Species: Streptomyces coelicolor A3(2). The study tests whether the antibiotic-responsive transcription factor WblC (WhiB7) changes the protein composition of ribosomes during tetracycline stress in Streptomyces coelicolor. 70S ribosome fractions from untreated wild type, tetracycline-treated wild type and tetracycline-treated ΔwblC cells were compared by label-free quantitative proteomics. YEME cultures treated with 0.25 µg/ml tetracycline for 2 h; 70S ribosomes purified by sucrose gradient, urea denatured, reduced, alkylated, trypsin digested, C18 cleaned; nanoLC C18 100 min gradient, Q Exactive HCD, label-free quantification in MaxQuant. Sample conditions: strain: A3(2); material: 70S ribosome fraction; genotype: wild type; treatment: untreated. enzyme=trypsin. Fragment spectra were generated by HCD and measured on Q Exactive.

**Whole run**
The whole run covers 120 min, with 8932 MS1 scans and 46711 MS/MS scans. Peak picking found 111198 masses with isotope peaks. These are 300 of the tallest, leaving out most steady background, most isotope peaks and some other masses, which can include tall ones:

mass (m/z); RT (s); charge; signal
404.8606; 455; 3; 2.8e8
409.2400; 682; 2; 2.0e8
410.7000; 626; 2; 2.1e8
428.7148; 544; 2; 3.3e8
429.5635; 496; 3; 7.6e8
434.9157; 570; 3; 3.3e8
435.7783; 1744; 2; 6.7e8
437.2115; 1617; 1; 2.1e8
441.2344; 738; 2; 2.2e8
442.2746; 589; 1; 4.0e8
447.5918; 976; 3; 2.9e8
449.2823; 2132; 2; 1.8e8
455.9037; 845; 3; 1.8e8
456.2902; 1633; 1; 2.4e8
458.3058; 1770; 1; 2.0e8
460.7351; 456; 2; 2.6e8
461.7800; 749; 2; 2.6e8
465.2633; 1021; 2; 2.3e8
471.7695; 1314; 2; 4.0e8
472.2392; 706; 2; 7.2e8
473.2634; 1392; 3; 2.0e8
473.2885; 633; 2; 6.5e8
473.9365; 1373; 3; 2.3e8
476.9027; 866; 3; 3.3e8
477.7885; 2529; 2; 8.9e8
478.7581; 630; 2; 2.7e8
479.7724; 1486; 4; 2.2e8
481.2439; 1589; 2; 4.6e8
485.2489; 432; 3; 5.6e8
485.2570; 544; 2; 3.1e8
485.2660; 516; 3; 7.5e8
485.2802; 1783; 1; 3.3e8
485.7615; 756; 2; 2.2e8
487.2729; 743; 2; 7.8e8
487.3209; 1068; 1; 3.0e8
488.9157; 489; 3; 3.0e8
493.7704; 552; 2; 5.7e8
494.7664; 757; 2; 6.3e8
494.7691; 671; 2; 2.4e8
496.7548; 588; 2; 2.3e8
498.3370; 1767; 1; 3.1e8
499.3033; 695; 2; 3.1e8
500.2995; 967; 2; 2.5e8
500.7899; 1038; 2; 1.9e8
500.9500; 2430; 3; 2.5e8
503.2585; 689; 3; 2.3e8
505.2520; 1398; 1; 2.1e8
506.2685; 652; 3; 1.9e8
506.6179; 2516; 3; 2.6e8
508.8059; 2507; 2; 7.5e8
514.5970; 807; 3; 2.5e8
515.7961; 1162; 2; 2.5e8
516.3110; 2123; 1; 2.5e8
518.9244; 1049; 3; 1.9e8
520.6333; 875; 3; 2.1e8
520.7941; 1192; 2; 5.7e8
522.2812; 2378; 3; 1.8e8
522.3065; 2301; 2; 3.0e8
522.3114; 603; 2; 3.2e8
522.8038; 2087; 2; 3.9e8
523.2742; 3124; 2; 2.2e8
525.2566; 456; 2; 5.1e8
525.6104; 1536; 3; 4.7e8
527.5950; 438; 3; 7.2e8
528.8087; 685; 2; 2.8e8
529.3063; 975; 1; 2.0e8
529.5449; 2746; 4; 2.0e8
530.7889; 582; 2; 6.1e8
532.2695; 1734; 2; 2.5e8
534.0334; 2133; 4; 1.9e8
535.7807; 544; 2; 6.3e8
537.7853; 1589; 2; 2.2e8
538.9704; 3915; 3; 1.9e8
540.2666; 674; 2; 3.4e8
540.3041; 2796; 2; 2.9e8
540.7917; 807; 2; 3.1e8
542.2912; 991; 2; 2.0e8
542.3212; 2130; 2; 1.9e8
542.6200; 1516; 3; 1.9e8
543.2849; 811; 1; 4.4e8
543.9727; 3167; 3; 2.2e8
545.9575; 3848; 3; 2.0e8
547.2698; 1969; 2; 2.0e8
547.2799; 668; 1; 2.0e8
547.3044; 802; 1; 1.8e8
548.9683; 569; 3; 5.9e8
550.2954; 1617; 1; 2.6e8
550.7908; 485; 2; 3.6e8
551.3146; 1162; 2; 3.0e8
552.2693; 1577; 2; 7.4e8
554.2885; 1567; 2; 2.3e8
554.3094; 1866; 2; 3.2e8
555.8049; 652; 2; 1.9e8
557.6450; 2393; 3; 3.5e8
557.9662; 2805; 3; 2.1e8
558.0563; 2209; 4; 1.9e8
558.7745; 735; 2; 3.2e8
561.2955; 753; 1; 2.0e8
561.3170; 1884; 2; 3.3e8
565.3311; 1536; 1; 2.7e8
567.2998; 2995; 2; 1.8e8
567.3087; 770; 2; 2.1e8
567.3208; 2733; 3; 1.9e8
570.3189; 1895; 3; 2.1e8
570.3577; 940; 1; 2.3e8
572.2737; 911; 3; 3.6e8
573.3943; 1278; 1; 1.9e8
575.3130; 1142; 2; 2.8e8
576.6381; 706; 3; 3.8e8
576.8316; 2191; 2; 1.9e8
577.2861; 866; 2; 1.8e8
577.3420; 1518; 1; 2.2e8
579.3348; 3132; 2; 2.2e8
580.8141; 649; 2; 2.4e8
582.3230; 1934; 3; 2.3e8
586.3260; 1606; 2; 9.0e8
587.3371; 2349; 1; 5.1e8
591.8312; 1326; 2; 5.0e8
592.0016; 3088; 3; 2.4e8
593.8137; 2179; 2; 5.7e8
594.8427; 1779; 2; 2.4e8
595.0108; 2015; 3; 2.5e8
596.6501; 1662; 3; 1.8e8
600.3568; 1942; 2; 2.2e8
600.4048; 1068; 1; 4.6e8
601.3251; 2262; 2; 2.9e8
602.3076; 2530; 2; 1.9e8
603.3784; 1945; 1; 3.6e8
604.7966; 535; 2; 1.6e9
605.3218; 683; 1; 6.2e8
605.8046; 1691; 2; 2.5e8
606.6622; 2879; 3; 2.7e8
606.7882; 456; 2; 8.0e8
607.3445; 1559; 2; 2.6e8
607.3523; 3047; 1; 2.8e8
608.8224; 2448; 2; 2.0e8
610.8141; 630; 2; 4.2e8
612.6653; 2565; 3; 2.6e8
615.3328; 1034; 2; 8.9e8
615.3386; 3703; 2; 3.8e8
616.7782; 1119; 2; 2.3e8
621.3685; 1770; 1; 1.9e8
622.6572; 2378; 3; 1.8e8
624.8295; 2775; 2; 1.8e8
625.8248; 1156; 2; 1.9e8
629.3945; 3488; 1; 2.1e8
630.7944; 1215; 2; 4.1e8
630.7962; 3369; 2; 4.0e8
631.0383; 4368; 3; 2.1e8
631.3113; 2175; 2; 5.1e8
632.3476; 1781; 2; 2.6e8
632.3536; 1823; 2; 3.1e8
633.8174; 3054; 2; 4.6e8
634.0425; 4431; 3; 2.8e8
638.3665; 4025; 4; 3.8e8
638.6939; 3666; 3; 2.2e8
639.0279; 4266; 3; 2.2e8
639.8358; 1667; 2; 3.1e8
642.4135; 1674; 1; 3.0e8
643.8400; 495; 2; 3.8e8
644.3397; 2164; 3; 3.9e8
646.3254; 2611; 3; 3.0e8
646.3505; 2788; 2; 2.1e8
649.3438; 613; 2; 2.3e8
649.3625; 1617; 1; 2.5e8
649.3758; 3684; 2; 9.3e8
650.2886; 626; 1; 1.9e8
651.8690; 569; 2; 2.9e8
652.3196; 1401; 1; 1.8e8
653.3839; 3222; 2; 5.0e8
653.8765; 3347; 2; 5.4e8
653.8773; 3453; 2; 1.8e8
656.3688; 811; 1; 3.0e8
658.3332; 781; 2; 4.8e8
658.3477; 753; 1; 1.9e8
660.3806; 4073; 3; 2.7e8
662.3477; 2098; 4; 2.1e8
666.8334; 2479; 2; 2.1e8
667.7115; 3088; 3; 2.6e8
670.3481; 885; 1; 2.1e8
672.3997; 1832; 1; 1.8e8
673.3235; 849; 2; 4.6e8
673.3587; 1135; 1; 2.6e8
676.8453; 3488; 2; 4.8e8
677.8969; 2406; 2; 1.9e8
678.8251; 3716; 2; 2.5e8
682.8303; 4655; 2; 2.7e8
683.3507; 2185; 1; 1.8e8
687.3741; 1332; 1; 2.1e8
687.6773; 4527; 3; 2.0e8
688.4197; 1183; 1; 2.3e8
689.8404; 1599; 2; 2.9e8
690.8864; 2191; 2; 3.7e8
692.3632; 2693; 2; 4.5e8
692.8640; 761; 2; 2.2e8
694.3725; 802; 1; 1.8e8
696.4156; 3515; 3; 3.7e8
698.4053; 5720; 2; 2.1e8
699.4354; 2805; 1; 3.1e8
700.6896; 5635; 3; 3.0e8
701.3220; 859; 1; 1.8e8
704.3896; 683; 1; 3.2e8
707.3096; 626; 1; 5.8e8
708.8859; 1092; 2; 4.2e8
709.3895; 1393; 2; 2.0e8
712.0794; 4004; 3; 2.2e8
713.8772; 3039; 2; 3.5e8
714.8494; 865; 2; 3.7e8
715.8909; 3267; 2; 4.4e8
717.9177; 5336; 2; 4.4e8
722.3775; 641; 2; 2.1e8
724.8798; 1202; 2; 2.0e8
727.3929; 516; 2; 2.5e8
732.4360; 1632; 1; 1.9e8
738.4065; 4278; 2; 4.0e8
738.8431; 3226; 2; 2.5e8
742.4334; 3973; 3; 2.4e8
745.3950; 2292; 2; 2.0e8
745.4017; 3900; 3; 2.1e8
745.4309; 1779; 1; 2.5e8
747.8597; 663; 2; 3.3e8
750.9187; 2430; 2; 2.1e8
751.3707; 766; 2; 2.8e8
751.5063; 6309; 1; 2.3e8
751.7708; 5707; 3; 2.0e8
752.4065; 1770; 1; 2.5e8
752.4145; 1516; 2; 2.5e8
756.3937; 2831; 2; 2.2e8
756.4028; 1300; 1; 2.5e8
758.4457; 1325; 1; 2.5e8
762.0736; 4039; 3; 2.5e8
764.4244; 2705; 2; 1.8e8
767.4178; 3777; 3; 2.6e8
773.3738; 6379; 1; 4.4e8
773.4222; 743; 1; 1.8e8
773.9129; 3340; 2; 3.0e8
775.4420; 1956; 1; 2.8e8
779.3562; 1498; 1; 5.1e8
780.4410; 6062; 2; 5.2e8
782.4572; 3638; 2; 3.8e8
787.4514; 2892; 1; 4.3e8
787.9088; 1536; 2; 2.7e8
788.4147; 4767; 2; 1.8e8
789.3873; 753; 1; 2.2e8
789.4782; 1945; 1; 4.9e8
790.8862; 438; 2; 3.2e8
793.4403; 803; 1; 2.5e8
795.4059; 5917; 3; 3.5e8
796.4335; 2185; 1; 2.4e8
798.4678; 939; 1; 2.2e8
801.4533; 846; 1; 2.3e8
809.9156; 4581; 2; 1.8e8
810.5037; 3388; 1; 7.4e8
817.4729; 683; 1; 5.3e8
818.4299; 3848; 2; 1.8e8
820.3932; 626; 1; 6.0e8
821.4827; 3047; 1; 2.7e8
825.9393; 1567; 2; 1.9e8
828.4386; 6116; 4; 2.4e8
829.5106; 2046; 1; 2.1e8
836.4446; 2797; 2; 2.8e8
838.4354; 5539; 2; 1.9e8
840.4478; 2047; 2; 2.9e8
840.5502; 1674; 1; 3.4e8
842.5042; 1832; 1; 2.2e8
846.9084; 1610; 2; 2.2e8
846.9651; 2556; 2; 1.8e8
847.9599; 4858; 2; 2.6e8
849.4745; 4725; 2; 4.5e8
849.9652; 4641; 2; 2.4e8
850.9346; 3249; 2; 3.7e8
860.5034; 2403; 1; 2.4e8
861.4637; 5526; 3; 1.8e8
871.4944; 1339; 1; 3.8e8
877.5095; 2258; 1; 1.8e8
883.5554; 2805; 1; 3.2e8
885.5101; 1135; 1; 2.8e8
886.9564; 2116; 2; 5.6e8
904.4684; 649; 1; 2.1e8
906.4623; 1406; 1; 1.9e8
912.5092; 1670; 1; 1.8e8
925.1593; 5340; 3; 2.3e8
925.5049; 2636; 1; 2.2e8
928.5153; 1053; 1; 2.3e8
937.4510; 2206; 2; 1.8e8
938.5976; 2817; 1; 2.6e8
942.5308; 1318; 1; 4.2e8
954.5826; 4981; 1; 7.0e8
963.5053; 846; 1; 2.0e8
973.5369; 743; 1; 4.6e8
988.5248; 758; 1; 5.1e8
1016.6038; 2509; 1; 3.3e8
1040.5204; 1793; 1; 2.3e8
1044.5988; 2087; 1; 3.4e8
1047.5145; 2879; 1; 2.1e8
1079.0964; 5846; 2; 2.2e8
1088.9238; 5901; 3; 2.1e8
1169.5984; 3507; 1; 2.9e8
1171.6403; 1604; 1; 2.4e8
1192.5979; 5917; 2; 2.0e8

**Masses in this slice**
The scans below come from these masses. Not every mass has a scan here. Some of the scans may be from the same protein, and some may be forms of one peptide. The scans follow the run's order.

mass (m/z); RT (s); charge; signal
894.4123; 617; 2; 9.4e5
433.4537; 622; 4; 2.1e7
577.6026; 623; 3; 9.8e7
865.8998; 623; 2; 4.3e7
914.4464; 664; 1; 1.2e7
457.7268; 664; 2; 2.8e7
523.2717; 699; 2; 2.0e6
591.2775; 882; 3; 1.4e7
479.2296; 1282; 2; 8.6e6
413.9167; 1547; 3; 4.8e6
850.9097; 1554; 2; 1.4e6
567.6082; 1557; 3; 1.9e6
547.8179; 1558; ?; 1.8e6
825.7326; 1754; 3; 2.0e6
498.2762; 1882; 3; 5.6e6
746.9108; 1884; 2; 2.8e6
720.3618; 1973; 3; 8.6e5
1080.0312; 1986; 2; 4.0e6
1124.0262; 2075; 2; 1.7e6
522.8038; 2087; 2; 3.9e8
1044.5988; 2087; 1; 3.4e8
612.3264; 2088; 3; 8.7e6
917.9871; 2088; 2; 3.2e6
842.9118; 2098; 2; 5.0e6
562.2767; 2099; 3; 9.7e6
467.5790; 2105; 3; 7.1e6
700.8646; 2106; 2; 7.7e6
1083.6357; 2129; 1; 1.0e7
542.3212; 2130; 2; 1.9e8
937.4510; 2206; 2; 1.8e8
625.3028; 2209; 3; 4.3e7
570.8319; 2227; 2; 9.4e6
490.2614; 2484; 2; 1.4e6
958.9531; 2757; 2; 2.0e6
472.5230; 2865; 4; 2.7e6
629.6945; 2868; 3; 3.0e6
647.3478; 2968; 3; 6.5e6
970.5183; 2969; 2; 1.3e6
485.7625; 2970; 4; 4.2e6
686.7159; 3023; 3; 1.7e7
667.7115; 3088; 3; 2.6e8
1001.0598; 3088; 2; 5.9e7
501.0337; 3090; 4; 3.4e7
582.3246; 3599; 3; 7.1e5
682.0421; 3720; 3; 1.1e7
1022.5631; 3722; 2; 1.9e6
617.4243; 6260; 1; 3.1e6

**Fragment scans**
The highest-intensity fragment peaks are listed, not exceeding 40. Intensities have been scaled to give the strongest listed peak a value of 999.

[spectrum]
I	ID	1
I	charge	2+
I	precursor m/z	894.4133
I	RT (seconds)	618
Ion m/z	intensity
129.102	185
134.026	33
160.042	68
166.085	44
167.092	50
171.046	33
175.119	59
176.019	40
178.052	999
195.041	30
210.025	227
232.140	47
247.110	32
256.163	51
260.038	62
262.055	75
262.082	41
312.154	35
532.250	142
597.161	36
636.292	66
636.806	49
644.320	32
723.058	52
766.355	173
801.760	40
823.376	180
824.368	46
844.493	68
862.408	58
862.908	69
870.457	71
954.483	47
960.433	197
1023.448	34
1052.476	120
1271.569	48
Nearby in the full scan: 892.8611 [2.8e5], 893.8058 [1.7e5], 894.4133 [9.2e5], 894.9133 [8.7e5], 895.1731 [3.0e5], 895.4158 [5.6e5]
Peaks accounted for: 175.119: y1 +R; 232.140: y2 +G; 532.250: y6; 766.355: y8 +PH; 960.433: y9 +H[Carbamidomethyl]; 1271.569: y12 +PVD; 636.292: y12(2+); 256.163: b3 +GVV; 129.102: a2; 862.408: p-64(2+); 312.154: int(PVD); 862.908: p-64(2+) iso1
Match: GVVM[Oxidation]NPVDH[Carbamidomethyl]PHGGGEGR
Confidence in the match: 0.20
Close rivals: GVVM[Oxidation]NPVDHPH[Carbamidomethyl]GGGEGR [0.20]
These differ only in where the modification sits.

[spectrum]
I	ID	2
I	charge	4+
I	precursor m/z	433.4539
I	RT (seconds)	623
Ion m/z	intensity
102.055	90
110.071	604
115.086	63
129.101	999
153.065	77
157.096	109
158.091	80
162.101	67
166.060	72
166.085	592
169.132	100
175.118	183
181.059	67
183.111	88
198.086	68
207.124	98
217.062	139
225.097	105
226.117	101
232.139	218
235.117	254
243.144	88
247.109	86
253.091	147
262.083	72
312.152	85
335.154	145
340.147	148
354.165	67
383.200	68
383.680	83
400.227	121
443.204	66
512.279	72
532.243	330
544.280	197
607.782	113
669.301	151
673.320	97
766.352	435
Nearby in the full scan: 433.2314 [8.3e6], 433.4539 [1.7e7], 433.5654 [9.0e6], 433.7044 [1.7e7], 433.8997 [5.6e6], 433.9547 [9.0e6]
Peaks accounted for: 175.118: y1 +R; 232.139: y2 +G; 532.243: y6; 669.301: y7 +H; 335.154: y7(2+); 766.352: y8 +P; 383.680: y8(2+); 340.147: y10(3+) +DH; 607.782: y12(2+) +PV; 157.096: b2 +GV; 158.091: y1-17; 443.204: y9-18(2+); 129.101: a2; 207.124: int(HP-28); 225.097: int(DH-28); 235.117: int(HP); 247.109: int(VM[Oxidation]); 253.091: int(DH); 262.083: int(M[Oxidation]N); 312.152: int(PVD); 102.055: imm E; 110.071: imm H
Match: GVVM[Oxidation]NPVDHPHGGGEGR
Confidence in the match: 0.99
Further peaks fit a co-eluting peptide: NKTPALEGSPQR/3 at m/z 433.23, with 243.144: b2; 400.227: y3; 512.279: b5; 544.280: y5; 673.320: y6

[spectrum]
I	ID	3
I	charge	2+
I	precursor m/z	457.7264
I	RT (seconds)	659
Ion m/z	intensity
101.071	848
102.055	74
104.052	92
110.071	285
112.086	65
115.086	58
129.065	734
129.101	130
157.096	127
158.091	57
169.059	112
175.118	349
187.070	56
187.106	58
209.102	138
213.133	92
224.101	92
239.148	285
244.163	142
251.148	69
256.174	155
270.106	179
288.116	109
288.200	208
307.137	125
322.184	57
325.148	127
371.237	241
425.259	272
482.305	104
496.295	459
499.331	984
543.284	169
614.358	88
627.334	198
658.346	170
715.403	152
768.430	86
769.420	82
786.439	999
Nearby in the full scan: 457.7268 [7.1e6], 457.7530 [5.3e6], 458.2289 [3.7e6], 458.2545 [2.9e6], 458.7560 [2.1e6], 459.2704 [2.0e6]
Peaks accounted for: 175.118: y1 +R; 288.200: y2 +L; 425.259: y3 +H; 496.295: y4 +A; 627.334: y5 +M; 187.070: b2 +EG; 288.116: b3 +T; 158.091: y1-17; 169.059: b2-18; 270.106: b3-18; 102.055: a1; 322.184: int(AHL); 104.052: imm M; 110.071: imm H; 112.086: imm R-17
Match: EGTMAHLR
Confidence in the match: 0.99

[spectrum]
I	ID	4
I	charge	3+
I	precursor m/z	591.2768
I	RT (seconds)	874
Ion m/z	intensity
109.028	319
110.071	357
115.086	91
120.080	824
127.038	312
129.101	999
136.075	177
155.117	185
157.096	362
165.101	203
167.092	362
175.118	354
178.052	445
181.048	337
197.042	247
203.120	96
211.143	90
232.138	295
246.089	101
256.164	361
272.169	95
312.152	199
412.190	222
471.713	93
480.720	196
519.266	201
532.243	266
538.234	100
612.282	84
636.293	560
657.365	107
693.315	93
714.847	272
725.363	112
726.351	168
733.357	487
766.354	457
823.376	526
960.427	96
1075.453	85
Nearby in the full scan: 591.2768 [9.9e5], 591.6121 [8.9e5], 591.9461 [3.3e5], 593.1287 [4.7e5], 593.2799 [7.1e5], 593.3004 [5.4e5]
Against scan 2, the neutral mass is about 41.02 Da heavier. Recurring here: that scan's b2, y1, y2 and y6.
Peaks accounted for: 175.118: y1 +R; 232.138: y2 +G; 532.243: y6; 823.376: y8 +PH[Carbamidomethyl]; 412.190: y8(2+); 960.427: y9 +H; 480.720: y9(2+); 1075.453: y10 +D; 538.234: y10(2+); 636.293: y12(2+) +PV; 693.315: y13(2+) +N; 157.096: b2 +GV; 256.164: b3 +V; 471.713: y9-18(2+); 612.282: b11-17(2+); 129.101: a2; 246.089: int(MN); 312.152: int(PVD); 110.071: imm H
Match: GVVMNPVDHPH[Carbamidomethyl]GGGEGR
Confidence in the match: 0.65

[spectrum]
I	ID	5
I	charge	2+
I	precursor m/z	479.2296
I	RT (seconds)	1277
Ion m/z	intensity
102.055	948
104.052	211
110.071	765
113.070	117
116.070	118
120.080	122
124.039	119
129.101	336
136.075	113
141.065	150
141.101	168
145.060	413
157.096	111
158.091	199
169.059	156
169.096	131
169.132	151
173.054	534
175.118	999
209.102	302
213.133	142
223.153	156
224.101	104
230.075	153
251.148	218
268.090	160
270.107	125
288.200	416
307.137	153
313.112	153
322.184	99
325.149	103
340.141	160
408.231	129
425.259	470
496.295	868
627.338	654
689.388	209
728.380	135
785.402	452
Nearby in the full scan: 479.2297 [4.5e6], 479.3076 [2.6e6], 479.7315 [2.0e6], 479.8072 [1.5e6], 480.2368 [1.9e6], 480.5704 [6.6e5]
Relative to scan 3, the neutral mass is about 43.01 Da heavier. Recurring here: that scan's y1, y2, y3, y4 and y5. Shifted by that mass: that scan's b2 to 230.075.
Peaks accounted for: 175.118: y1 +R; 288.200: y2 +L; 425.259: y3 +H; 496.295: y4 +A; 627.338: y5 +M; 728.380: y6 +T; 785.402: y7 +G; 173.054: b1 +[Carbamyl]-E; 230.075: b2 +G; 158.091: y1-17; 408.231: y3-17; 313.112: b3-18; 145.060: a1; 209.102: int(AH); 223.153: int(HL-28); 251.148: int(HL); 322.184: int(AHL); 340.141: int(MAH); 102.055: imm E; 104.052: imm M; 110.071: imm H
Match: [Carbamyl]-EGTMAHLR
Confidence in the match: 0.90

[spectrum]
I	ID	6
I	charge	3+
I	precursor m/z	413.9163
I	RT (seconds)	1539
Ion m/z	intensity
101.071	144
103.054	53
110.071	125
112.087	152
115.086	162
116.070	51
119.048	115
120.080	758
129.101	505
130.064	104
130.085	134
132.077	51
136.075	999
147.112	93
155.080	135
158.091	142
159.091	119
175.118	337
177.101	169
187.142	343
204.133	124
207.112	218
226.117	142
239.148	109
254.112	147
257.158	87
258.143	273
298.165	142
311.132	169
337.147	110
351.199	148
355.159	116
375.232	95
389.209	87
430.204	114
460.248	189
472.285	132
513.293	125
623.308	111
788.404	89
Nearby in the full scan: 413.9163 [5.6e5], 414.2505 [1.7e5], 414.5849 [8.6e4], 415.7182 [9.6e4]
Peaks accounted for: 175.118: y1 +R; 375.232: y3 +TV; 472.285: y4 +P; 513.293: b4; 158.091: y1-17; 257.158: y2-17; 112.087: imm R-17; 159.091: imm W
Match: RWLGVRPTVR
Confidence in the match: 0.90

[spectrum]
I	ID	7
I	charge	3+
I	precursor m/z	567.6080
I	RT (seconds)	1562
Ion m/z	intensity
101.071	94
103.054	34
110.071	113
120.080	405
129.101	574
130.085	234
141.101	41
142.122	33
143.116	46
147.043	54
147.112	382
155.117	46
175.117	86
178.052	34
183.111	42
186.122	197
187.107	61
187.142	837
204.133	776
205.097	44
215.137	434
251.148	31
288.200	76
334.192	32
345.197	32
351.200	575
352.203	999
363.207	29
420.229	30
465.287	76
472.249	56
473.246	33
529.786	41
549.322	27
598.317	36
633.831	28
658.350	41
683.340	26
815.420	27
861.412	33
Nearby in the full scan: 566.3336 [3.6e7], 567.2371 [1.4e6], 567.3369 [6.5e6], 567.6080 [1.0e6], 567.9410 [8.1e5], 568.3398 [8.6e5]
Peaks accounted for: 175.117: y1 +R; 288.200: y2 +I; 658.350: y6; 473.246: y8(2+) +RM; 529.786: y9(2+) +L; 598.317: y10(2+) +H; 633.831: y11(2+) +A; 110.071: imm H
Match: EGTM[Oxidation]AHLRMPSGEIR
Confidence in the match: 0.90

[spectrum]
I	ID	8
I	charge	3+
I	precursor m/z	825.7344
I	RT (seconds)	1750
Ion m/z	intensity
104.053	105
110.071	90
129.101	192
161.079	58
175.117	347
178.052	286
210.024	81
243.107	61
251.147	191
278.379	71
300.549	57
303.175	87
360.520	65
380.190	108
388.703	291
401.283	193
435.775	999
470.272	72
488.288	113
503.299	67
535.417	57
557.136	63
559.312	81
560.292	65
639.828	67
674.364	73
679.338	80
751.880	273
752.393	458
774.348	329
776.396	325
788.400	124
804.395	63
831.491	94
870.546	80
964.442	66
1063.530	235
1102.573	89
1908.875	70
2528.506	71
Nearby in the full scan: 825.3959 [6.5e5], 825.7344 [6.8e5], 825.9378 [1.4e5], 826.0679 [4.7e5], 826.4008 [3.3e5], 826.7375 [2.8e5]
Peaks accounted for: 175.117: y1 +R; 303.175: y3 +AG; 488.288: y5 +GK; 674.364: y6 +W; 788.400: y7 +N; 1102.573: y10 +SNI; 774.348: b7
Match: C[Carbamidomethyl]RATVGEVGNAEQSNINWGKAGR as its M+1 isotope
Confidence in the match: 0.90

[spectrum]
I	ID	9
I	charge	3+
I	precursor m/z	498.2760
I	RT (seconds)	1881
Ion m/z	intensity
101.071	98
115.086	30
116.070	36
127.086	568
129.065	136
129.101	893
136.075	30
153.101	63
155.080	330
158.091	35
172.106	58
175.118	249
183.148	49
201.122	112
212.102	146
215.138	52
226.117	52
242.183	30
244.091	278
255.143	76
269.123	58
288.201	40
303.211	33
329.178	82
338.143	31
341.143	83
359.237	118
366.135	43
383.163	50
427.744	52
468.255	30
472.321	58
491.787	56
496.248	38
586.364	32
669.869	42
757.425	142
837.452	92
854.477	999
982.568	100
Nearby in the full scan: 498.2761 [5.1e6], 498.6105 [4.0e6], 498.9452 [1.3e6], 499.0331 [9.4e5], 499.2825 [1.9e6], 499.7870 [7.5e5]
Peaks accounted for: 175.118: y1 +R; 288.201: y2 +L; 359.237: y3 +A; 472.321: y4 +L; 586.364: y5 +N; 757.425: y7 +GN; 854.477: y8 +P; 427.744: y8(2+); 982.568: y9 +K; 491.787: y9(2+); 669.869: y13(2+); 155.080: b2 +GP; 212.102: b3 +G; 158.091: y1-17; 837.452: y8-17; 127.086: a2; 101.071: int(GA-28); 129.065: int(GA); 226.117: int(PGA); 242.183: int(IK); 244.091: int(GAD); 269.123: int(PGN); 341.143: int(PGAD); 383.163: int(PGNN); 496.248: int(PGNNL)
Match: GPGADIKPGNNLALR
Confidence in the match: 0.99

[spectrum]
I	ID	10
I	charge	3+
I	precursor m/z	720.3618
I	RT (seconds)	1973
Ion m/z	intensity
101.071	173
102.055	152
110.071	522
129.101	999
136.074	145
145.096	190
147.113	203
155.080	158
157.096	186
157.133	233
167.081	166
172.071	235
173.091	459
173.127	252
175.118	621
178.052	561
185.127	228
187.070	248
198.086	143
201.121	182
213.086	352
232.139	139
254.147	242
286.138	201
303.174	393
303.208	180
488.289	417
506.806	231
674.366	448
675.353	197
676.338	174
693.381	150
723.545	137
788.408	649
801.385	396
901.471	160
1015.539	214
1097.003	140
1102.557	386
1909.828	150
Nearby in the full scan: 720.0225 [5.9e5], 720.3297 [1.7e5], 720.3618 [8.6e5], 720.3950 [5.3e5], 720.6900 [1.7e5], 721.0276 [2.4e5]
Peaks accounted for: 175.118: y1 +R; 232.139: y2 +G; 303.174: y3 +A; 488.289: y5 +GK; 674.366: y6 +W; 788.408: y7 +N; 1015.539: y9 +NI; 1102.557: y10 +S; 801.385: y15(2+); 173.091: b2 +AT; 155.080: b2-18; 254.147: b3-18; 145.096: a2; 129.101: int(VG-28); 157.096: int(VG); 172.071: int(GN); 173.127: int(TV-28); 187.070: int(GE); 201.121: int(TV); 286.138: int(VGE); 101.071: imm Q; 102.055: imm E
Match: ATVGEVGNAEQSNINWGKAGR as its M+1 isotope
Confidence in the match: 0.90

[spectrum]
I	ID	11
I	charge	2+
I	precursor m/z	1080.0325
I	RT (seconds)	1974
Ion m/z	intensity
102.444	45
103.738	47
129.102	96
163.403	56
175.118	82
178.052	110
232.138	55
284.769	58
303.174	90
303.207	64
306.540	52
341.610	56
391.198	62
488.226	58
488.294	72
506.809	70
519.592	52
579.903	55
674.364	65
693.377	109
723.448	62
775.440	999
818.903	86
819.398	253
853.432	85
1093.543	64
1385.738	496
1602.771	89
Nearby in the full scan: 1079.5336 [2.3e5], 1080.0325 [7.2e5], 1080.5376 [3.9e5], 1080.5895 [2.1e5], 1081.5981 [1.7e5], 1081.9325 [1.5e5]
Peaks accounted for: 175.118: y1 +R; 232.138: y2 +G; 303.174: y3 +A; 488.294: y5 +GK; 674.364: y6 +W
Match: ATVGEVGNAEQSNINWGKAGR as its M+1 isotope
Confidence in the match: 0.90

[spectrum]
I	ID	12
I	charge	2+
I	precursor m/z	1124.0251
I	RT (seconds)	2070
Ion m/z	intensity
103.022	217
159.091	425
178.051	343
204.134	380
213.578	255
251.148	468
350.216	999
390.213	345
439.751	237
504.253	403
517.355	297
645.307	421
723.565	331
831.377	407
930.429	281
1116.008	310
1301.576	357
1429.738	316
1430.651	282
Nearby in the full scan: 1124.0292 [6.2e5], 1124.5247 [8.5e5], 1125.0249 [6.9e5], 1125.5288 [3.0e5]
Peaks accounted for: 204.134: y2 +GK; 390.213: y3 +W; 504.253: y4 +N; 645.307: b5; 831.377: b7 +GE; 930.429: b8 +V; 1301.576: b12; 159.091: imm W
Match: [Carbamidomethyl]-C[Carbamidomethyl]RATVGEVGNAEQSNINWGK
Confidence in the match: 0.35

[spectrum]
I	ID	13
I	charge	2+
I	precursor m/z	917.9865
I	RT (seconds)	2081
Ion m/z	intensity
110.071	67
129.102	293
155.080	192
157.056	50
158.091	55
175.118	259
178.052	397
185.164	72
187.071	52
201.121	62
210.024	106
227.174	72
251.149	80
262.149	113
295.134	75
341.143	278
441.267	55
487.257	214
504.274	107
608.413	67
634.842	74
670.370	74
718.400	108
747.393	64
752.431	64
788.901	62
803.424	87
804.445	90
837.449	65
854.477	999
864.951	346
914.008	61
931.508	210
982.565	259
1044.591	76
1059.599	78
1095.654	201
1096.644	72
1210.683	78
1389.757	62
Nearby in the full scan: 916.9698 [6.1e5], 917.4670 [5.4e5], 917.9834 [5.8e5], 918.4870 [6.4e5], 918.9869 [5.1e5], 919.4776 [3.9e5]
Compared with scan 9, this peptide measures about 342.15 Da heavier. Shared peaks include scan 9's y1, y8 and y9.
Peaks accounted for: 175.118: y1 +R; 854.477: y8; 982.565: y9 +K; 1095.654: y10 +I; 1210.683: y11 +D; 718.400: y14(2+) +PGA; 158.091: y1-17; 837.449: y8-17; 201.121: a2; 341.143: int(PGAD)
Match: VENGPGADIKPGNNLALR
Confidence in the match: 0.90

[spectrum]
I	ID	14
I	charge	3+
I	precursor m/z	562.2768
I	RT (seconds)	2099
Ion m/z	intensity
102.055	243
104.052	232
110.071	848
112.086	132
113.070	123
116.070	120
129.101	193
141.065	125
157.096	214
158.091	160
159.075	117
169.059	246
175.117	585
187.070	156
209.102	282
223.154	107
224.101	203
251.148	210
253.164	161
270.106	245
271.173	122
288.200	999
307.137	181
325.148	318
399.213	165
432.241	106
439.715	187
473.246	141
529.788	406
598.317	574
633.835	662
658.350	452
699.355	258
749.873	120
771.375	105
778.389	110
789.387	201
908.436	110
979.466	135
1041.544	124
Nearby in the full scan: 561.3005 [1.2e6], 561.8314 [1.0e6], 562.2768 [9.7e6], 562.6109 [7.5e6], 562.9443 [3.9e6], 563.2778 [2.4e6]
Compared with scan 7, the neutral mass is about 15.99 Da lighter. Recurring here: that scan's y1, y2, y6, y8(2+), y9(2+), y10(2+) and y11(2+).
Peaks accounted for: 175.117: y1 +R; 288.200: y2 +I; 658.350: y6; 789.387: y7 +M; 473.246: y8(2+) +R; 529.788: y9(2+) +L; 598.317: y10(2+) +H; 633.835: y11(2+) +A; 699.355: y12(2+) +M; 749.873: y13(2+) +T; 778.389: y14(2+) +G; 187.070: b2 +EG; 158.091: y1-17; 271.173: y2-17; 771.375: y7-18; 1041.544: y9-17; 169.059: b2-18; 270.106: b3-18; 439.715: b8-18(2+); 102.055: a1; 159.075: a2; 209.102: int(AH); 223.154: int(HL-28); 251.148: int(HL); 104.052: imm M; 110.071: imm H; 112.086: imm R-17
Match: EGTMAHLRMPSGEIR
Confidence in the match: 0.99

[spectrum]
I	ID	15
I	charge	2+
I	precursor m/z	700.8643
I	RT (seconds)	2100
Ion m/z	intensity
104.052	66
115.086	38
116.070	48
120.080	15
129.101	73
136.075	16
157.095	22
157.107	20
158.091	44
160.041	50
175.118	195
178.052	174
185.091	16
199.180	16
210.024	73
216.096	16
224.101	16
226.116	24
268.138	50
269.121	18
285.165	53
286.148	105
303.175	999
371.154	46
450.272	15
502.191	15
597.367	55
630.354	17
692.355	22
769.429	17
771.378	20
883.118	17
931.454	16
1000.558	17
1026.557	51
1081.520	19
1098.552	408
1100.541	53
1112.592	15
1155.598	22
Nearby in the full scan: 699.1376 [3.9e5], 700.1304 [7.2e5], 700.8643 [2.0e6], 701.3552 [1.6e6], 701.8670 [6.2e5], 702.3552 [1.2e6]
Peaks accounted for: 175.118: y1 +R; 303.175: y2 +Q; 630.354: y5 +LVD; 450.272: y7(2+) +IR; 502.191: b5; 771.378: b7 +IR; 1098.552: b10 +LVD; 157.107: y1-18; 158.091: y1-17; 285.165: y2-18; 286.148: y2-17; 769.429: y6-17; 1155.598: y10-17; 1081.520: b10-17; 692.355: p-17(2+); 157.095: int(PS-28); 185.091: int(PS); 371.154: int(PSGE); 104.052: imm M
Match: MPSGEIRLVDQR
Confidence in the match: 0.80

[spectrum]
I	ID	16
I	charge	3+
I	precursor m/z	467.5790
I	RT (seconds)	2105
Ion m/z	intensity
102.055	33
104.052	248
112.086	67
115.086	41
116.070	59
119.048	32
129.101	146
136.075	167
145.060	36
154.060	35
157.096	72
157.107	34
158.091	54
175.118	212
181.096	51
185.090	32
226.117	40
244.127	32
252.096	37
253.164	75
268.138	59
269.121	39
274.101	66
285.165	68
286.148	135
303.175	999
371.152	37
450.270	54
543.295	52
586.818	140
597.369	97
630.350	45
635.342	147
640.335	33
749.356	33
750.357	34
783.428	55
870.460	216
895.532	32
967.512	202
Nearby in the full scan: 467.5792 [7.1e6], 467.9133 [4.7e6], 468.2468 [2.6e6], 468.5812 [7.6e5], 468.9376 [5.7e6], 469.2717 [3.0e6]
Peaks accounted for: 175.118: y1 +R; 303.175: y2 +Q; 630.350: y5 +LVD; 450.270: y7(2+) +IR; 586.818: y10(2+) +SGE; 635.342: y11(2+) +P; 157.107: y1-18; 158.091: y1-17; 285.165: y2-18; 286.148: y2-17; 145.060: int(SG); 157.096: int(PS-28); 185.090: int(PS); 274.101: int(SGE); 371.152: int(PSGE); 640.335: int(PSGEIR); 102.055: imm E; 104.052: imm M; 112.086: imm R-17
Match: MPSGEIRLVDQR
Confidence in the match: 0.98

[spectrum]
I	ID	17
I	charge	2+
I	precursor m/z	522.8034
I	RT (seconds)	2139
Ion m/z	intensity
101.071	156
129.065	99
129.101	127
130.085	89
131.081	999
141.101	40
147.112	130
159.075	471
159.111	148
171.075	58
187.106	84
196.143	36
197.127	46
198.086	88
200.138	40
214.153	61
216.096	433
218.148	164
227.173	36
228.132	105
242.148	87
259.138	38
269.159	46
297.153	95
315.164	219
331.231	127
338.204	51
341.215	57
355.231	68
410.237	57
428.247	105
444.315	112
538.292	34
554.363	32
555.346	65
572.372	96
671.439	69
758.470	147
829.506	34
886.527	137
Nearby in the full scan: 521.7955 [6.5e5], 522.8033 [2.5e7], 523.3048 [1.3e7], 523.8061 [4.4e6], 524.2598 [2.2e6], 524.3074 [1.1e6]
Peaks accounted for: 147.112: y1 +K; 218.148: y2 +A; 331.231: y3 +L; 444.315: y4 +L; 572.372: y5 +Q; 671.439: y6 +V; 758.470: y7 +S; 829.506: y8 +A; 886.527: y9 +G; 159.075: b2 +SA; 216.096: b3 +G; 129.101: y1-18; 130.085: y1-17; 200.138: y2-18; 555.346: y5-17; 198.086: b3-18; 131.081: a2; 129.065: int(AG); 159.111: int(SV-28); 187.106: int(SV); 214.153: int(QL-28); 227.173: int(LL); 228.132: int(VQ); 242.148: int(QL); 297.153: int(SVQ-18); 315.164: int(SVQ); 341.215: int(VQL); 355.231: int(QLL); 428.247: int(SVQL); 101.071: imm Q
Match: SAGASVQLLAK
Confidence in the match: 0.99

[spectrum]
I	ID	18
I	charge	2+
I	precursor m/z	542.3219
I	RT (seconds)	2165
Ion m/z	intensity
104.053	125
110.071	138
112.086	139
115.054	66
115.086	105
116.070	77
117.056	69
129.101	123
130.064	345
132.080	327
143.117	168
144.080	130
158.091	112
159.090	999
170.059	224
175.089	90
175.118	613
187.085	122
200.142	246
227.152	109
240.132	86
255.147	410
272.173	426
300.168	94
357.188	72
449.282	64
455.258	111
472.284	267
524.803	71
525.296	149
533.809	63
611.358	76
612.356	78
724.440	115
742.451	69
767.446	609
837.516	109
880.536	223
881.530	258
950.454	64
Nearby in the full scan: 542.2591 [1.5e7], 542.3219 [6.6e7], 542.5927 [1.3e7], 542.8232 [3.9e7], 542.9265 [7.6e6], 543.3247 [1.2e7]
Relative to scan 6, the neutral mass is about 156.10 Da lighter. Recurring here: scan 6's y1 and y4. Shifted by that mass: scan 6's b4 to 357.188 (b3 here).
Peaks accounted for: 175.118: y1 +R; 472.284: y4 +PTV; 449.282: y8(2+); 300.168: b2 +WL; 357.188: b3 +G; 612.356: b5 +VR; 158.091: y1-17; 455.258: y4-17; 611.358: y5-17; 767.446: y7-17; 880.536: y8-17; 272.173: a2; 533.809: p-17(2+); 112.086: imm R-17; 159.090: imm W
Match: WLGVRPTVR
Confidence in the match: 0.99

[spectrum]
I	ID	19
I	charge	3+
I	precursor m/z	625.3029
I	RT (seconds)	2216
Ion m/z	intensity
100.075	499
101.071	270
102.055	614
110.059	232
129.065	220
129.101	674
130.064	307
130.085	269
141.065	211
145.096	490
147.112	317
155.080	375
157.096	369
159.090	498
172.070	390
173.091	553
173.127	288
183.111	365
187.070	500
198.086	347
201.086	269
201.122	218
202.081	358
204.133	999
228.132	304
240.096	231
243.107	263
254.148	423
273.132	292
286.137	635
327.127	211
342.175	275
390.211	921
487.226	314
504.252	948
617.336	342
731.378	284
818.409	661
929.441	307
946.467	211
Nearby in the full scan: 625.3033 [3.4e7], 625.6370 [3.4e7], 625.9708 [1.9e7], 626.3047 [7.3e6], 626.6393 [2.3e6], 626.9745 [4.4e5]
Peaks accounted for: 147.112: y1 +K; 204.133: y2 +G; 390.211: y3 +W; 504.252: y4 +N; 617.336: y5 +I; 731.378: y6 +N; 818.409: y7 +S; 946.467: y8 +Q; 173.091: b2 +AT; 129.101: y1-18; 130.085: y1-17; 487.226: y4-17; 929.441: y8-17; 155.080: b2-18; 254.148: b3-18; 145.096: a2; 157.096: int(VG); 172.070: int(GN); 173.127: int(TV-28); 183.111: int(TV-18); 187.070: int(GE); 201.086: int(AE); 201.122: int(TV); 202.081: int(SN); 228.132: int(NI); 243.107: int(GNA); 286.137: int(VGE); 342.175: int(NIN); 101.071: imm Q; 102.055: imm E; 159.090: imm W
Match: ATVGEVGNAEQSNINWGK
Confidence in the match: 0.99

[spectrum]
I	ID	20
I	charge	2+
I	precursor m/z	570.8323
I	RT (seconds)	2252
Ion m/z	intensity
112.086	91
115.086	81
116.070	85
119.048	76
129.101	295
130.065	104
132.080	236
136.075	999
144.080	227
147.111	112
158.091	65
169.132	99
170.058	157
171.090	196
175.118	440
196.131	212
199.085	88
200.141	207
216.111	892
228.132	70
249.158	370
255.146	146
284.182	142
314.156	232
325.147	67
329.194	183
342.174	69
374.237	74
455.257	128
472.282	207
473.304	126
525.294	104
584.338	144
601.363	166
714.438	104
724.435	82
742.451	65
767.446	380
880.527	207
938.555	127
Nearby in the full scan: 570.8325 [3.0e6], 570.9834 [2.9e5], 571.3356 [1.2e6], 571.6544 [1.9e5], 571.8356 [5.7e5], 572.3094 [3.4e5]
Peaks accounted for: 175.118: y1 +R; 472.282: y4 +PTV; 158.091: y1-17; 455.257: y4-17; 228.132: y4-17(2+); 767.446: y7-17; 880.527: y8-17; 216.111: a1; 329.194: a2; 112.086: imm R-17
Match: [Carbamidomethyl]-WLGVRPTVR
Confidence in the match: 0.40

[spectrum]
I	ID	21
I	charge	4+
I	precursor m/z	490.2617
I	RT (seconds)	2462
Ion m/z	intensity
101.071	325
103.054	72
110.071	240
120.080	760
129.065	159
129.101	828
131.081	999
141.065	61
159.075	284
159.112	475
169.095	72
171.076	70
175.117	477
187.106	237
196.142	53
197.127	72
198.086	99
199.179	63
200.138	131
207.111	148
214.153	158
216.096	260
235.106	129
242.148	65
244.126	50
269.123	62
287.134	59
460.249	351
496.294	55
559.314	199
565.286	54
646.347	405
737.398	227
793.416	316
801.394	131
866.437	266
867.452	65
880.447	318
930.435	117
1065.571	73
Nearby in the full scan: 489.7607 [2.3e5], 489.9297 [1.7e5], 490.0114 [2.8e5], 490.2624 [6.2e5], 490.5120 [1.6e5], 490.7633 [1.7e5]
Peaks accounted for: 175.117: y1 +R; 496.294: y4 +AHL; 801.394: y7 +GTM[Oxidation]; 930.435: y8 +E; 565.286: y10(2+) +AK; 159.075: b2 +SA; 216.096: b3 +G; 287.134: b4 +A; 737.398: y7-64; 866.437: y8-64; 1065.571: y10-64; 141.065: b2-18; 198.086: b3-18; 269.123: b4-18; 131.081: a2; 101.071: imm Q; 110.071: imm H
Match: SAGASVQLLAKEGTM[Oxidation]AHLR as its M+2 isotope
Confidence in the match: 0.90

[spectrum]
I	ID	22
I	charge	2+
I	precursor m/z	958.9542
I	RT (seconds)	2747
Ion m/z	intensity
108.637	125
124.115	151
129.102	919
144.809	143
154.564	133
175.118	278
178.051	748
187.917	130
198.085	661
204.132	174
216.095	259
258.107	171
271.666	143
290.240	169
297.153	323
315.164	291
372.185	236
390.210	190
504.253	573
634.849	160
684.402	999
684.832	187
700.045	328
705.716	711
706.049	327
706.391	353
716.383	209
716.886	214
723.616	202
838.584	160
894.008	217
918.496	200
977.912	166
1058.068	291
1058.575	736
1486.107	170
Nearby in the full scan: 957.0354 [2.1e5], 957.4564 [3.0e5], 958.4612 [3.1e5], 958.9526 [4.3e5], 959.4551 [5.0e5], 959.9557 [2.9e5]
Peaks accounted for: 204.132: y2 +GK; 390.210: y3 +W; 504.253: y4 +N; 216.095: b2 +[Carbamyl]-AT; 315.164: b3 +V; 372.185: b4 +G; 129.102: y1-18; 198.085: b2-18; 297.153: b3-18
Match: [Carbamyl]-ATVGEVGNAEQSNINWGK
Confidence in the match: 0.40

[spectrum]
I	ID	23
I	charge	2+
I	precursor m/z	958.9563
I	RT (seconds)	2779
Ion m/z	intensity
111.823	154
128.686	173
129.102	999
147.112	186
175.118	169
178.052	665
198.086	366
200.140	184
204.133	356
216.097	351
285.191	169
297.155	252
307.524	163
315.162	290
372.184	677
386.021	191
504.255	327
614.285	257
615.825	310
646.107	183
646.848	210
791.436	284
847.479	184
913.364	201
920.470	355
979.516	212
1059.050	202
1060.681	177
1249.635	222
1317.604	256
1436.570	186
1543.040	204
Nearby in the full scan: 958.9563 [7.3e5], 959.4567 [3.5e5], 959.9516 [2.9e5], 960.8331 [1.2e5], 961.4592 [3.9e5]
Peaks accounted for: 147.112: y1 +K; 204.133: y2 +G; 504.255: y4 +NW; 1317.604: y12; 216.097: b2 +[Carbamyl]-AT; 315.162: b3 +V; 372.184: b4 +G; 129.102: y1-18; 198.086: b2-18; 297.155: b3-18
Match: [Carbamyl]-ATVGEVGNAEQSNINWGK
Confidence in the match: 0.40

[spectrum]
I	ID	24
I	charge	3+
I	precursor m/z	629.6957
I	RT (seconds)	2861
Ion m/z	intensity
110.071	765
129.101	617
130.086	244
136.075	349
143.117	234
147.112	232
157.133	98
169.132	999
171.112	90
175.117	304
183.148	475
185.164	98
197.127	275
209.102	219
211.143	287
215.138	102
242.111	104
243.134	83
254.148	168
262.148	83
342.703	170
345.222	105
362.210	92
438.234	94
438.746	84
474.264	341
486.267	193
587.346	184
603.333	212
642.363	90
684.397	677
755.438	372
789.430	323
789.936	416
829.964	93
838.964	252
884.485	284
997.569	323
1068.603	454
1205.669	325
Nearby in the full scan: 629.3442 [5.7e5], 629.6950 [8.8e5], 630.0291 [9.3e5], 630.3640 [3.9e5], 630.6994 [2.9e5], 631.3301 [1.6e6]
Peaks accounted for: 147.112: y1 +K; 486.267: y6; 642.363: y7 +R; 755.438: y8 +L; 884.485: y9 +E; 997.569: y10 +I; 1068.603: y11 +A; 1205.669: y12 +H; 603.333: y12(2+); 789.430: y16(2+); 838.964: y17(2+) +V; 211.143: b2 +IP; 129.101: y1-18; 130.086: y1-17; 829.964: y17-18(2+); 183.148: a2; 169.132: int(PV-28); 197.127: int(PV); 209.102: int(HA); 215.138: int(TI); 243.134: int(IE); 254.148: int(PVG); 110.071: imm H; 789.936: y16(2+) iso1
Match: IPVGTTIHAIELRPGGGAK
Confidence in the match: 0.99

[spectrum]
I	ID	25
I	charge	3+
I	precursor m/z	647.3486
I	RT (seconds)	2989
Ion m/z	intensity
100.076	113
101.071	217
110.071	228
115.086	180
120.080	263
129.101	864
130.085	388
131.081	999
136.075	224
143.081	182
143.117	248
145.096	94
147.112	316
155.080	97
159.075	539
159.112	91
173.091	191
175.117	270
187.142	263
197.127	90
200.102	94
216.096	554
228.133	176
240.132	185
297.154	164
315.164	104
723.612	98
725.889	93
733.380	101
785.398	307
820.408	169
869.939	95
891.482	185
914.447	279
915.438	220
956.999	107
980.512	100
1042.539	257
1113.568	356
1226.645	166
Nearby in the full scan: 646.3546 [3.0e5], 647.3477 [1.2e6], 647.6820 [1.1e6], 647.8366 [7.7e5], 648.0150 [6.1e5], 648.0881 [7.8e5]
Against scan 17, this peptide measures about 895.43 Da heavier. The peaks in common include scan 17's b2 and b3. Moved by the same mass: that scan's y1 to 1042.539 (y9 here), y2 to 1113.568 (y10 here), y3 to 1226.645 (y11 here).
Peaks accounted for: 175.117: y1 +R; 785.398: y7; 914.447: y8 +E; 1042.539: y9 +K; 1113.568: y10 +A; 1226.645: y11 +L; 891.482: y17(2+); 159.075: b2 +SA; 216.096: b3 +G; 725.889: y13-17(2+); 131.081: a2; 200.102: int(AGA); 228.133: int(VQ); 297.154: int(SVQ-18); 315.164: int(SVQ); 101.071: imm Q; 110.071: imm H
Match: SAGASVQLLAKEGTMAHLR
Confidence in the match: 0.90

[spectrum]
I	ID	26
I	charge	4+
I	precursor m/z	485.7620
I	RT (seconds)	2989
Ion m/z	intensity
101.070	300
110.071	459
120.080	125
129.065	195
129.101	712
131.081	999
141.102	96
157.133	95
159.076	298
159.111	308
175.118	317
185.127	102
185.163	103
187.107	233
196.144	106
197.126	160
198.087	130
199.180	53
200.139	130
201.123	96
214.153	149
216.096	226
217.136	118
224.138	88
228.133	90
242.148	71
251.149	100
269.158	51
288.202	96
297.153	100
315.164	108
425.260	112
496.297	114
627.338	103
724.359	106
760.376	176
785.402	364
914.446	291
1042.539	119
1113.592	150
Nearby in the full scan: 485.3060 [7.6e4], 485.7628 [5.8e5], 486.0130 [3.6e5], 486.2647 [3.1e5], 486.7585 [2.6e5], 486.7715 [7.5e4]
Same neutral mass as scan 25, at another charge and at about the same time. Shared peaks include that scan's b2, b3, y1, y7, y8, y9 and y10.
Peaks accounted for: 175.118: y1 +R; 288.202: y2 +L; 425.260: y3 +H; 496.297: y4 +A; 627.338: y5 +M; 785.402: y7 +GT; 914.446: y8 +E; 1042.539: y9 +K; 1113.592: y10 +A; 159.076: b2 +SA; 216.096: b3 +G; 198.087: b3-18; 131.081: a2; 129.065: int(AG); 157.133: int(LA-28); 159.111: int(SV-28); 185.127: int(LA); 187.107: int(SV); 200.139: int(AK); 214.153: int(QL-28); 228.133: int(VQ); 242.148: int(QL); 251.149: int(HL); 297.153: int(SVQ-18); 315.164: int(SVQ); 101.070: imm Q; 110.071: imm H
Match: SAGASVQLLAKEGTMAHLR
Confidence in the match: 0.99

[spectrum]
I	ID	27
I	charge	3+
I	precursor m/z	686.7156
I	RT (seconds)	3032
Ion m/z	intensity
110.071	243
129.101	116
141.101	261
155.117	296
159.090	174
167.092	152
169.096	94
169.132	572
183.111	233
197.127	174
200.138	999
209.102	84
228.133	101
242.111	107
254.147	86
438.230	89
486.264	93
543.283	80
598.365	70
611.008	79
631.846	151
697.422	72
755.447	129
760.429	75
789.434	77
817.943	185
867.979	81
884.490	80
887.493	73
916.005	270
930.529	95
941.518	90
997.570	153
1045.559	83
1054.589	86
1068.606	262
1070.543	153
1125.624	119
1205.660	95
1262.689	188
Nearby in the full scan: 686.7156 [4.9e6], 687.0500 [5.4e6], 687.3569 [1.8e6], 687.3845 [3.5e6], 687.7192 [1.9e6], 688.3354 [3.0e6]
Peaks accounted for: 486.264: y6; 755.447: y8 +LR; 884.490: y9 +E; 997.570: y10 +I; 1068.606: y11 +A; 1262.689: y12 +H[Carbamidomethyl]; 631.846: y12(2+); 789.434: y15(2+) +TTI; 817.943: y16(2+) +G; 916.005: y18(2+) +PV; 611.008: y18(3+); 228.133: b2 +NI; 129.101: y1-18; 200.138: a2; 169.132: int(PV-28); 197.127: int(PV); 254.147: int(PVG); 110.071: imm H
Match: NIPVGTTIH[Carbamidomethyl]AIELRPGGGAK
Confidence in the match: 0.40

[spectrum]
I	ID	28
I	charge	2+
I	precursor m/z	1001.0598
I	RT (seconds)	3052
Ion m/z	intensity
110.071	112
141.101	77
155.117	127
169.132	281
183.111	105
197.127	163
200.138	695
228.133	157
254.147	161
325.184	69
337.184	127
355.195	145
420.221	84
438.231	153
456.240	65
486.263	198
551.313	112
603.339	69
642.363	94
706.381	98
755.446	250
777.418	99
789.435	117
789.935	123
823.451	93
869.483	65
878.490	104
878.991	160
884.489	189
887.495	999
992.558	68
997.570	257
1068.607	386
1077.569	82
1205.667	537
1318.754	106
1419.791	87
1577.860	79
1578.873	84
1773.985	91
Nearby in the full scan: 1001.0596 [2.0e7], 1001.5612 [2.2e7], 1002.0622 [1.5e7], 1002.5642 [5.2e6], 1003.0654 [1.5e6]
Against scan 24, the neutral mass is about 114.04 Da heavier. Recurring here: scan 24's y7, y8, y9, y10, y11, y12, y12(2+) and y16(2+). Moved by the same mass: scan 24's b2 to 325.184 (b3 here).
Peaks accounted for: 486.263: y6; 642.363: y7 +R; 755.446: y8 +L; 884.489: y9 +E; 997.570: y10 +I; 1068.607: y11 +A; 1205.667: y12 +H; 603.339: y12(2+); 1318.754: y13 +I; 1419.791: y14 +T; 1577.860: y16 +GT; 789.435: y16(2+); 1773.985: y18 +PV; 887.495: y18(2+); 228.133: b2 +NI; 325.184: b3 +P; 878.490: y18-18(2+); 200.138: a2; 169.132: int(PV-28); 197.127: int(PV); 254.147: int(PVG); 355.195: int(PVGT); 456.240: int(PVGTT); 110.071: imm H; 789.935: y16(2+) iso1; 878.991: y18-18(2+) iso1; 1578.873: y16 iso1
Match: NIPVGTTIHAIELRPGGGAK
Confidence in the match: 0.99

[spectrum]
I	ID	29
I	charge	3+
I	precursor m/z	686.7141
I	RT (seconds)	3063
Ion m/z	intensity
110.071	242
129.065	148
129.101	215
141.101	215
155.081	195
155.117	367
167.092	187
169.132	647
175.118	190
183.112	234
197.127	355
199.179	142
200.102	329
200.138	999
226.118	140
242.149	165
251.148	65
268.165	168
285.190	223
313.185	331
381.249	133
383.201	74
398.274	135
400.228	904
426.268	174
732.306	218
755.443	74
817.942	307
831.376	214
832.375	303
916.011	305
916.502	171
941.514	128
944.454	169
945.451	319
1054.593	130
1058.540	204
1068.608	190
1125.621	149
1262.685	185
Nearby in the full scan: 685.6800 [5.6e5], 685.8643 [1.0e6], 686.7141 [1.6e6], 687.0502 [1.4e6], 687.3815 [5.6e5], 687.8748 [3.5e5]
Peaks accounted for: 755.443: y8; 941.514: y9 +E[Carbamidomethyl]; 1054.593: y10 +I; 1125.621: y11 +A; 1262.685: y12 +H; 817.942: y16(2+); 916.011: y18(2+) +PV; 129.101: y1-18; 200.138: a2; 110.071: imm H
Match: NIPVGTTIHAIE[Carbamidomethyl]LRPGGGAK
Confidence in the match: 0.40

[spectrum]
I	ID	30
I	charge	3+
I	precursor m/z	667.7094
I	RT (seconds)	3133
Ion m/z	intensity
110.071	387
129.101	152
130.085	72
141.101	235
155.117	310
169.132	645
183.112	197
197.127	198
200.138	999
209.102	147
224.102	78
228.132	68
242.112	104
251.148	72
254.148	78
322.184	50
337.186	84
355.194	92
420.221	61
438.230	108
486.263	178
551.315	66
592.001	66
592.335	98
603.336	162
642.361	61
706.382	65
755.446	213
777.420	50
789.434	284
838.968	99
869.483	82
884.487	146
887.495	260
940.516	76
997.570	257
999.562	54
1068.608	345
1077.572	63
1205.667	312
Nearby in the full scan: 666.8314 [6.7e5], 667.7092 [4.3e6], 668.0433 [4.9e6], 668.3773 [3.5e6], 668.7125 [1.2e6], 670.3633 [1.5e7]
Same neutral mass as scan 28, at another charge. Recurring here: scan 28's y8, y9, y10, y11, y12, y12(2+), y16(2+) and y18(2+).
Peaks accounted for: 486.263: y6; 642.361: y7 +R; 755.446: y8 +L; 884.487: y9 +E; 997.570: y10 +I; 1068.608: y11 +A; 1205.667: y12 +H; 603.336: y12(2+); 789.434: y16(2+); 838.968: y17(2+) +V; 887.495: y18(2+) +P; 592.001: y18(3+); 228.132: b2 +NI; 129.101: y1-18; 130.085: y1-17; 200.138: a2; 169.132: int(PV-28); 197.127: int(PV); 209.102: int(HA); 251.148: int(IH); 254.148: int(PVG); 322.184: int(IHA); 355.194: int(PVGT); 110.071: imm H; 592.335: y18(3+) iso1
Match: NIPVGTTIHAIELRPGGGAK
Confidence in the match: 0.99

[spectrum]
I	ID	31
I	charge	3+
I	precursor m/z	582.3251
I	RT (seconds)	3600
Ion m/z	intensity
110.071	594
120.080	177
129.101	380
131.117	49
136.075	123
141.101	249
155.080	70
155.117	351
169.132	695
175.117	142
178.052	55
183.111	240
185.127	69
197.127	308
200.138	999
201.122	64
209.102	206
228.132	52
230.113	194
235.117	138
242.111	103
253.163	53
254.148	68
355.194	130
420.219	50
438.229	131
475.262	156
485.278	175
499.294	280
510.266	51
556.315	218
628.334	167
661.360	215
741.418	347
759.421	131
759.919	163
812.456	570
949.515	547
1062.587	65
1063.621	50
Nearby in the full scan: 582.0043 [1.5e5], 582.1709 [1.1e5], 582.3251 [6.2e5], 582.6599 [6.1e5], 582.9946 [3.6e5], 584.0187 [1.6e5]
Relative to scan 28, the neutral mass is about 256.15 Da lighter. The peaks in common include scan 28's b2. Moved by the same mass: that scan's y6 to 230.113 (y3 here), y8 to 499.294 (y5 here), y9 to 628.334 (y6 here), y10 to 741.418 (y7 here), y11 to 812.456 (y8 here).
Peaks accounted for: 230.113: y3 +PGG; 499.294: y5 +LR; 628.334: y6 +E; 741.418: y7 +I; 812.456: y8 +A; 949.515: y9 +H; 475.262: y9(2+); 1062.587: y10 +I; 661.360: y13(2+) +GTT; 759.421: y15(2+) +PV; 228.132: b2 +NI; 200.138: a2; 155.080: int(PG); 169.132: int(PV-28); 185.127: int(AI); 197.127: int(PV); 209.102: int(HA); 254.148: int(PVG); 355.194: int(PVGT); 110.071: imm H; 759.919: y15(2+) iso1
Match: NIPVGTTIHAIELRPGG
Confidence in the match: 0.99

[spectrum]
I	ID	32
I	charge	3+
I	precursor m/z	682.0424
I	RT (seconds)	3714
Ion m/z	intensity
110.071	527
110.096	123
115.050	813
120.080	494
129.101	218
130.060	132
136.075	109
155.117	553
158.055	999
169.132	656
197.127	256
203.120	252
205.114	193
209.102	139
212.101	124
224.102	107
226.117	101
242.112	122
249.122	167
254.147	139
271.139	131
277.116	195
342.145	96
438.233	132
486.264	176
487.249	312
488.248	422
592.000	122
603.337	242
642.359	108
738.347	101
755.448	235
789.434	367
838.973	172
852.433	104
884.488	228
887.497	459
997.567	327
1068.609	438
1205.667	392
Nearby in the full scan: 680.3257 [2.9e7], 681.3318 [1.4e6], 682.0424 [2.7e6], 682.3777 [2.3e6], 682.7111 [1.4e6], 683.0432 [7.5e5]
Relative to scan 30, this peptide measures about 43.00 Da heavier. Shared peaks include scan 30's y10, y11, y12, y12(2+), y16(2+), y17(2+), y18(2+) and y18(3+). Shifted by that mass: that scan's b2 to 271.139.
Peaks accounted for: 486.264: y6; 642.359: y7 +R; 755.448: y8 +L; 884.488: y9 +E; 997.567: y10 +I; 1068.609: y11 +A; 1205.667: y12 +H; 603.337: y12(2+); 789.434: y16(2+); 838.973: y17(2+) +V; 887.497: y18(2+) +P; 592.000: y18(3+); 158.055: b1 +[Carbamyl]-N; 271.139: b2 +I; 129.101: y1-18; 130.060: a1; 115.050: int(GG); 169.132: int(PV-28); 197.127: int(PV); 209.102: int(HA); 212.101: int(PGG); 254.147: int(PVG); 110.071: imm H
Match: [Carbamyl]-NIPVGTTIHAIELRPGGGAK
Confidence in the match: 0.85

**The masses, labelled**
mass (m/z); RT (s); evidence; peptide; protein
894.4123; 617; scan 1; GVVM[Oxidation]NPVDH[Carbamidomethyl]PHGGGEGR (only a guess); rplB, if the peptide is right
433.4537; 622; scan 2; GVVM[Oxidation]NPVDHPHGGGEGR; rplB
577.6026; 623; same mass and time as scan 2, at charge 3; GVVM[Oxidation]NPVDHPHGGGEGR; rplB
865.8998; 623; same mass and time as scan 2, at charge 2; GVVM[Oxidation]NPVDHPHGGGEGR; rplB
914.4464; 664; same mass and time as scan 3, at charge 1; EGTMAHLR; rplB
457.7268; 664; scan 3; EGTMAHLR; rplB
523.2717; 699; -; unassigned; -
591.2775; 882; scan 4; GVVMNPVDHPH[Carbamidomethyl]GGGEGR (uncertain); rplB, if the peptide is right
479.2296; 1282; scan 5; [Carbamyl]-EGTMAHLR; rplB
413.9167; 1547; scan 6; RWLGVRPTVR; rplB
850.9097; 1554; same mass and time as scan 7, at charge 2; EGTM[Oxidation]AHLRMPSGEIR; rplB
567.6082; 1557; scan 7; EGTM[Oxidation]AHLRMPSGEIR; rplB
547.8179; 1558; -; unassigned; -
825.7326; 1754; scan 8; C[Carbamidomethyl]RATVGEVGNAEQSNINWGKAGR as its M+1 isotope; rplB
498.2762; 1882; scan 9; GPGADIKPGNNLALR; rplB
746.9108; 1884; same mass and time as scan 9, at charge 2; GPGADIKPGNNLALR; rplB
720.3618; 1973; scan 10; ATVGEVGNAEQSNINWGKAGR as its M+1 isotope; rplB
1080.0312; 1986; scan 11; ATVGEVGNAEQSNINWGKAGR as its M+1 isotope; rplB
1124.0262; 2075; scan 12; [Carbamidomethyl]-C[Carbamidomethyl]RATVGEVGNAEQSNINWGK (only a guess); rplB, if the peptide is right
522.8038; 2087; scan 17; SAGASVQLLAK; rplB
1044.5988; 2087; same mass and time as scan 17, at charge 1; SAGASVQLLAK; rplB
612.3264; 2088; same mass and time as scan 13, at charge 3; VENGPGADIKPGNNLALR; rplB
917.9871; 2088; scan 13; VENGPGADIKPGNNLALR; rplB
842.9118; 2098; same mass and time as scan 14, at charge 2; EGTMAHLRMPSGEIR; rplB
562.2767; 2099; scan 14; EGTMAHLRMPSGEIR; rplB
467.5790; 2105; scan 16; MPSGEIRLVDQR; rplB
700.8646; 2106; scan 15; MPSGEIRLVDQR (uncertain); rplB, if the peptide is right
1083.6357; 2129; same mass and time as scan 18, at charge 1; WLGVRPTVR; rplB
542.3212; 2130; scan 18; WLGVRPTVR; rplB
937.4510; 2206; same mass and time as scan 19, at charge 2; ATVGEVGNAEQSNINWGK; rplB
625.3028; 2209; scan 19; ATVGEVGNAEQSNINWGK; rplB
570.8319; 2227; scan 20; [Carbamidomethyl]-WLGVRPTVR (only a guess); rplB, if the peptide is right
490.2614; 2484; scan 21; SAGASVQLLAKEGTM[Oxidation]AHLR as its M+2 isotope; rplB
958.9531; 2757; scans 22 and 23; [Carbamyl]-ATVGEVGNAEQSNINWGK (only a guess); rplB, if the peptide is right
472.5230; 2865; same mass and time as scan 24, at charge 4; IPVGTTIHAIELRPGGGAK; rplB
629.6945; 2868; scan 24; IPVGTTIHAIELRPGGGAK; rplB
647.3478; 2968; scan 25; SAGASVQLLAKEGTMAHLR; rplB
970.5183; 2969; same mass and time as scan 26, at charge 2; SAGASVQLLAKEGTMAHLR; rplB
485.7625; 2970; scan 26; SAGASVQLLAKEGTMAHLR; rplB
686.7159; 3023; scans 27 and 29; NIPVGTTIH[Carbamidomethyl]AIELRPGGGAK (only a guess); rplB, if the peptide is right
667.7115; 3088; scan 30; NIPVGTTIHAIELRPGGGAK; rplB
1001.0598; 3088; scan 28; NIPVGTTIHAIELRPGGGAK; rplB
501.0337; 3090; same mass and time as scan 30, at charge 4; NIPVGTTIHAIELRPGGGAK; rplB
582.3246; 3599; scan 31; NIPVGTTIHAIELRPGG; rplB
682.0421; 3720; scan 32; [Carbamyl]-NIPVGTTIHAIELRPGGGAK; rplB
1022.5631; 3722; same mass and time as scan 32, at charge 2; [Carbamyl]-NIPVGTTIHAIELRPGGGAK; rplB
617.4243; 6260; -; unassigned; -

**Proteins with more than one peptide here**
- Scans 2, 3, 5, 6, 7, 8, 9, 10, 11, 13, 14, 16, 17, 18, 19, 21, 24, 25, 26, 28, 30, 31 and 32: 16 peptides of Large ribosomal subunit protein uL2 (rplB, Q9L0D7). These scans cover residues 117-154, 158-211 and 213-239 of its 278 residues. Scans 1, 4, 12, 15, 20, 22, 23, 27 and 29 may belong here too.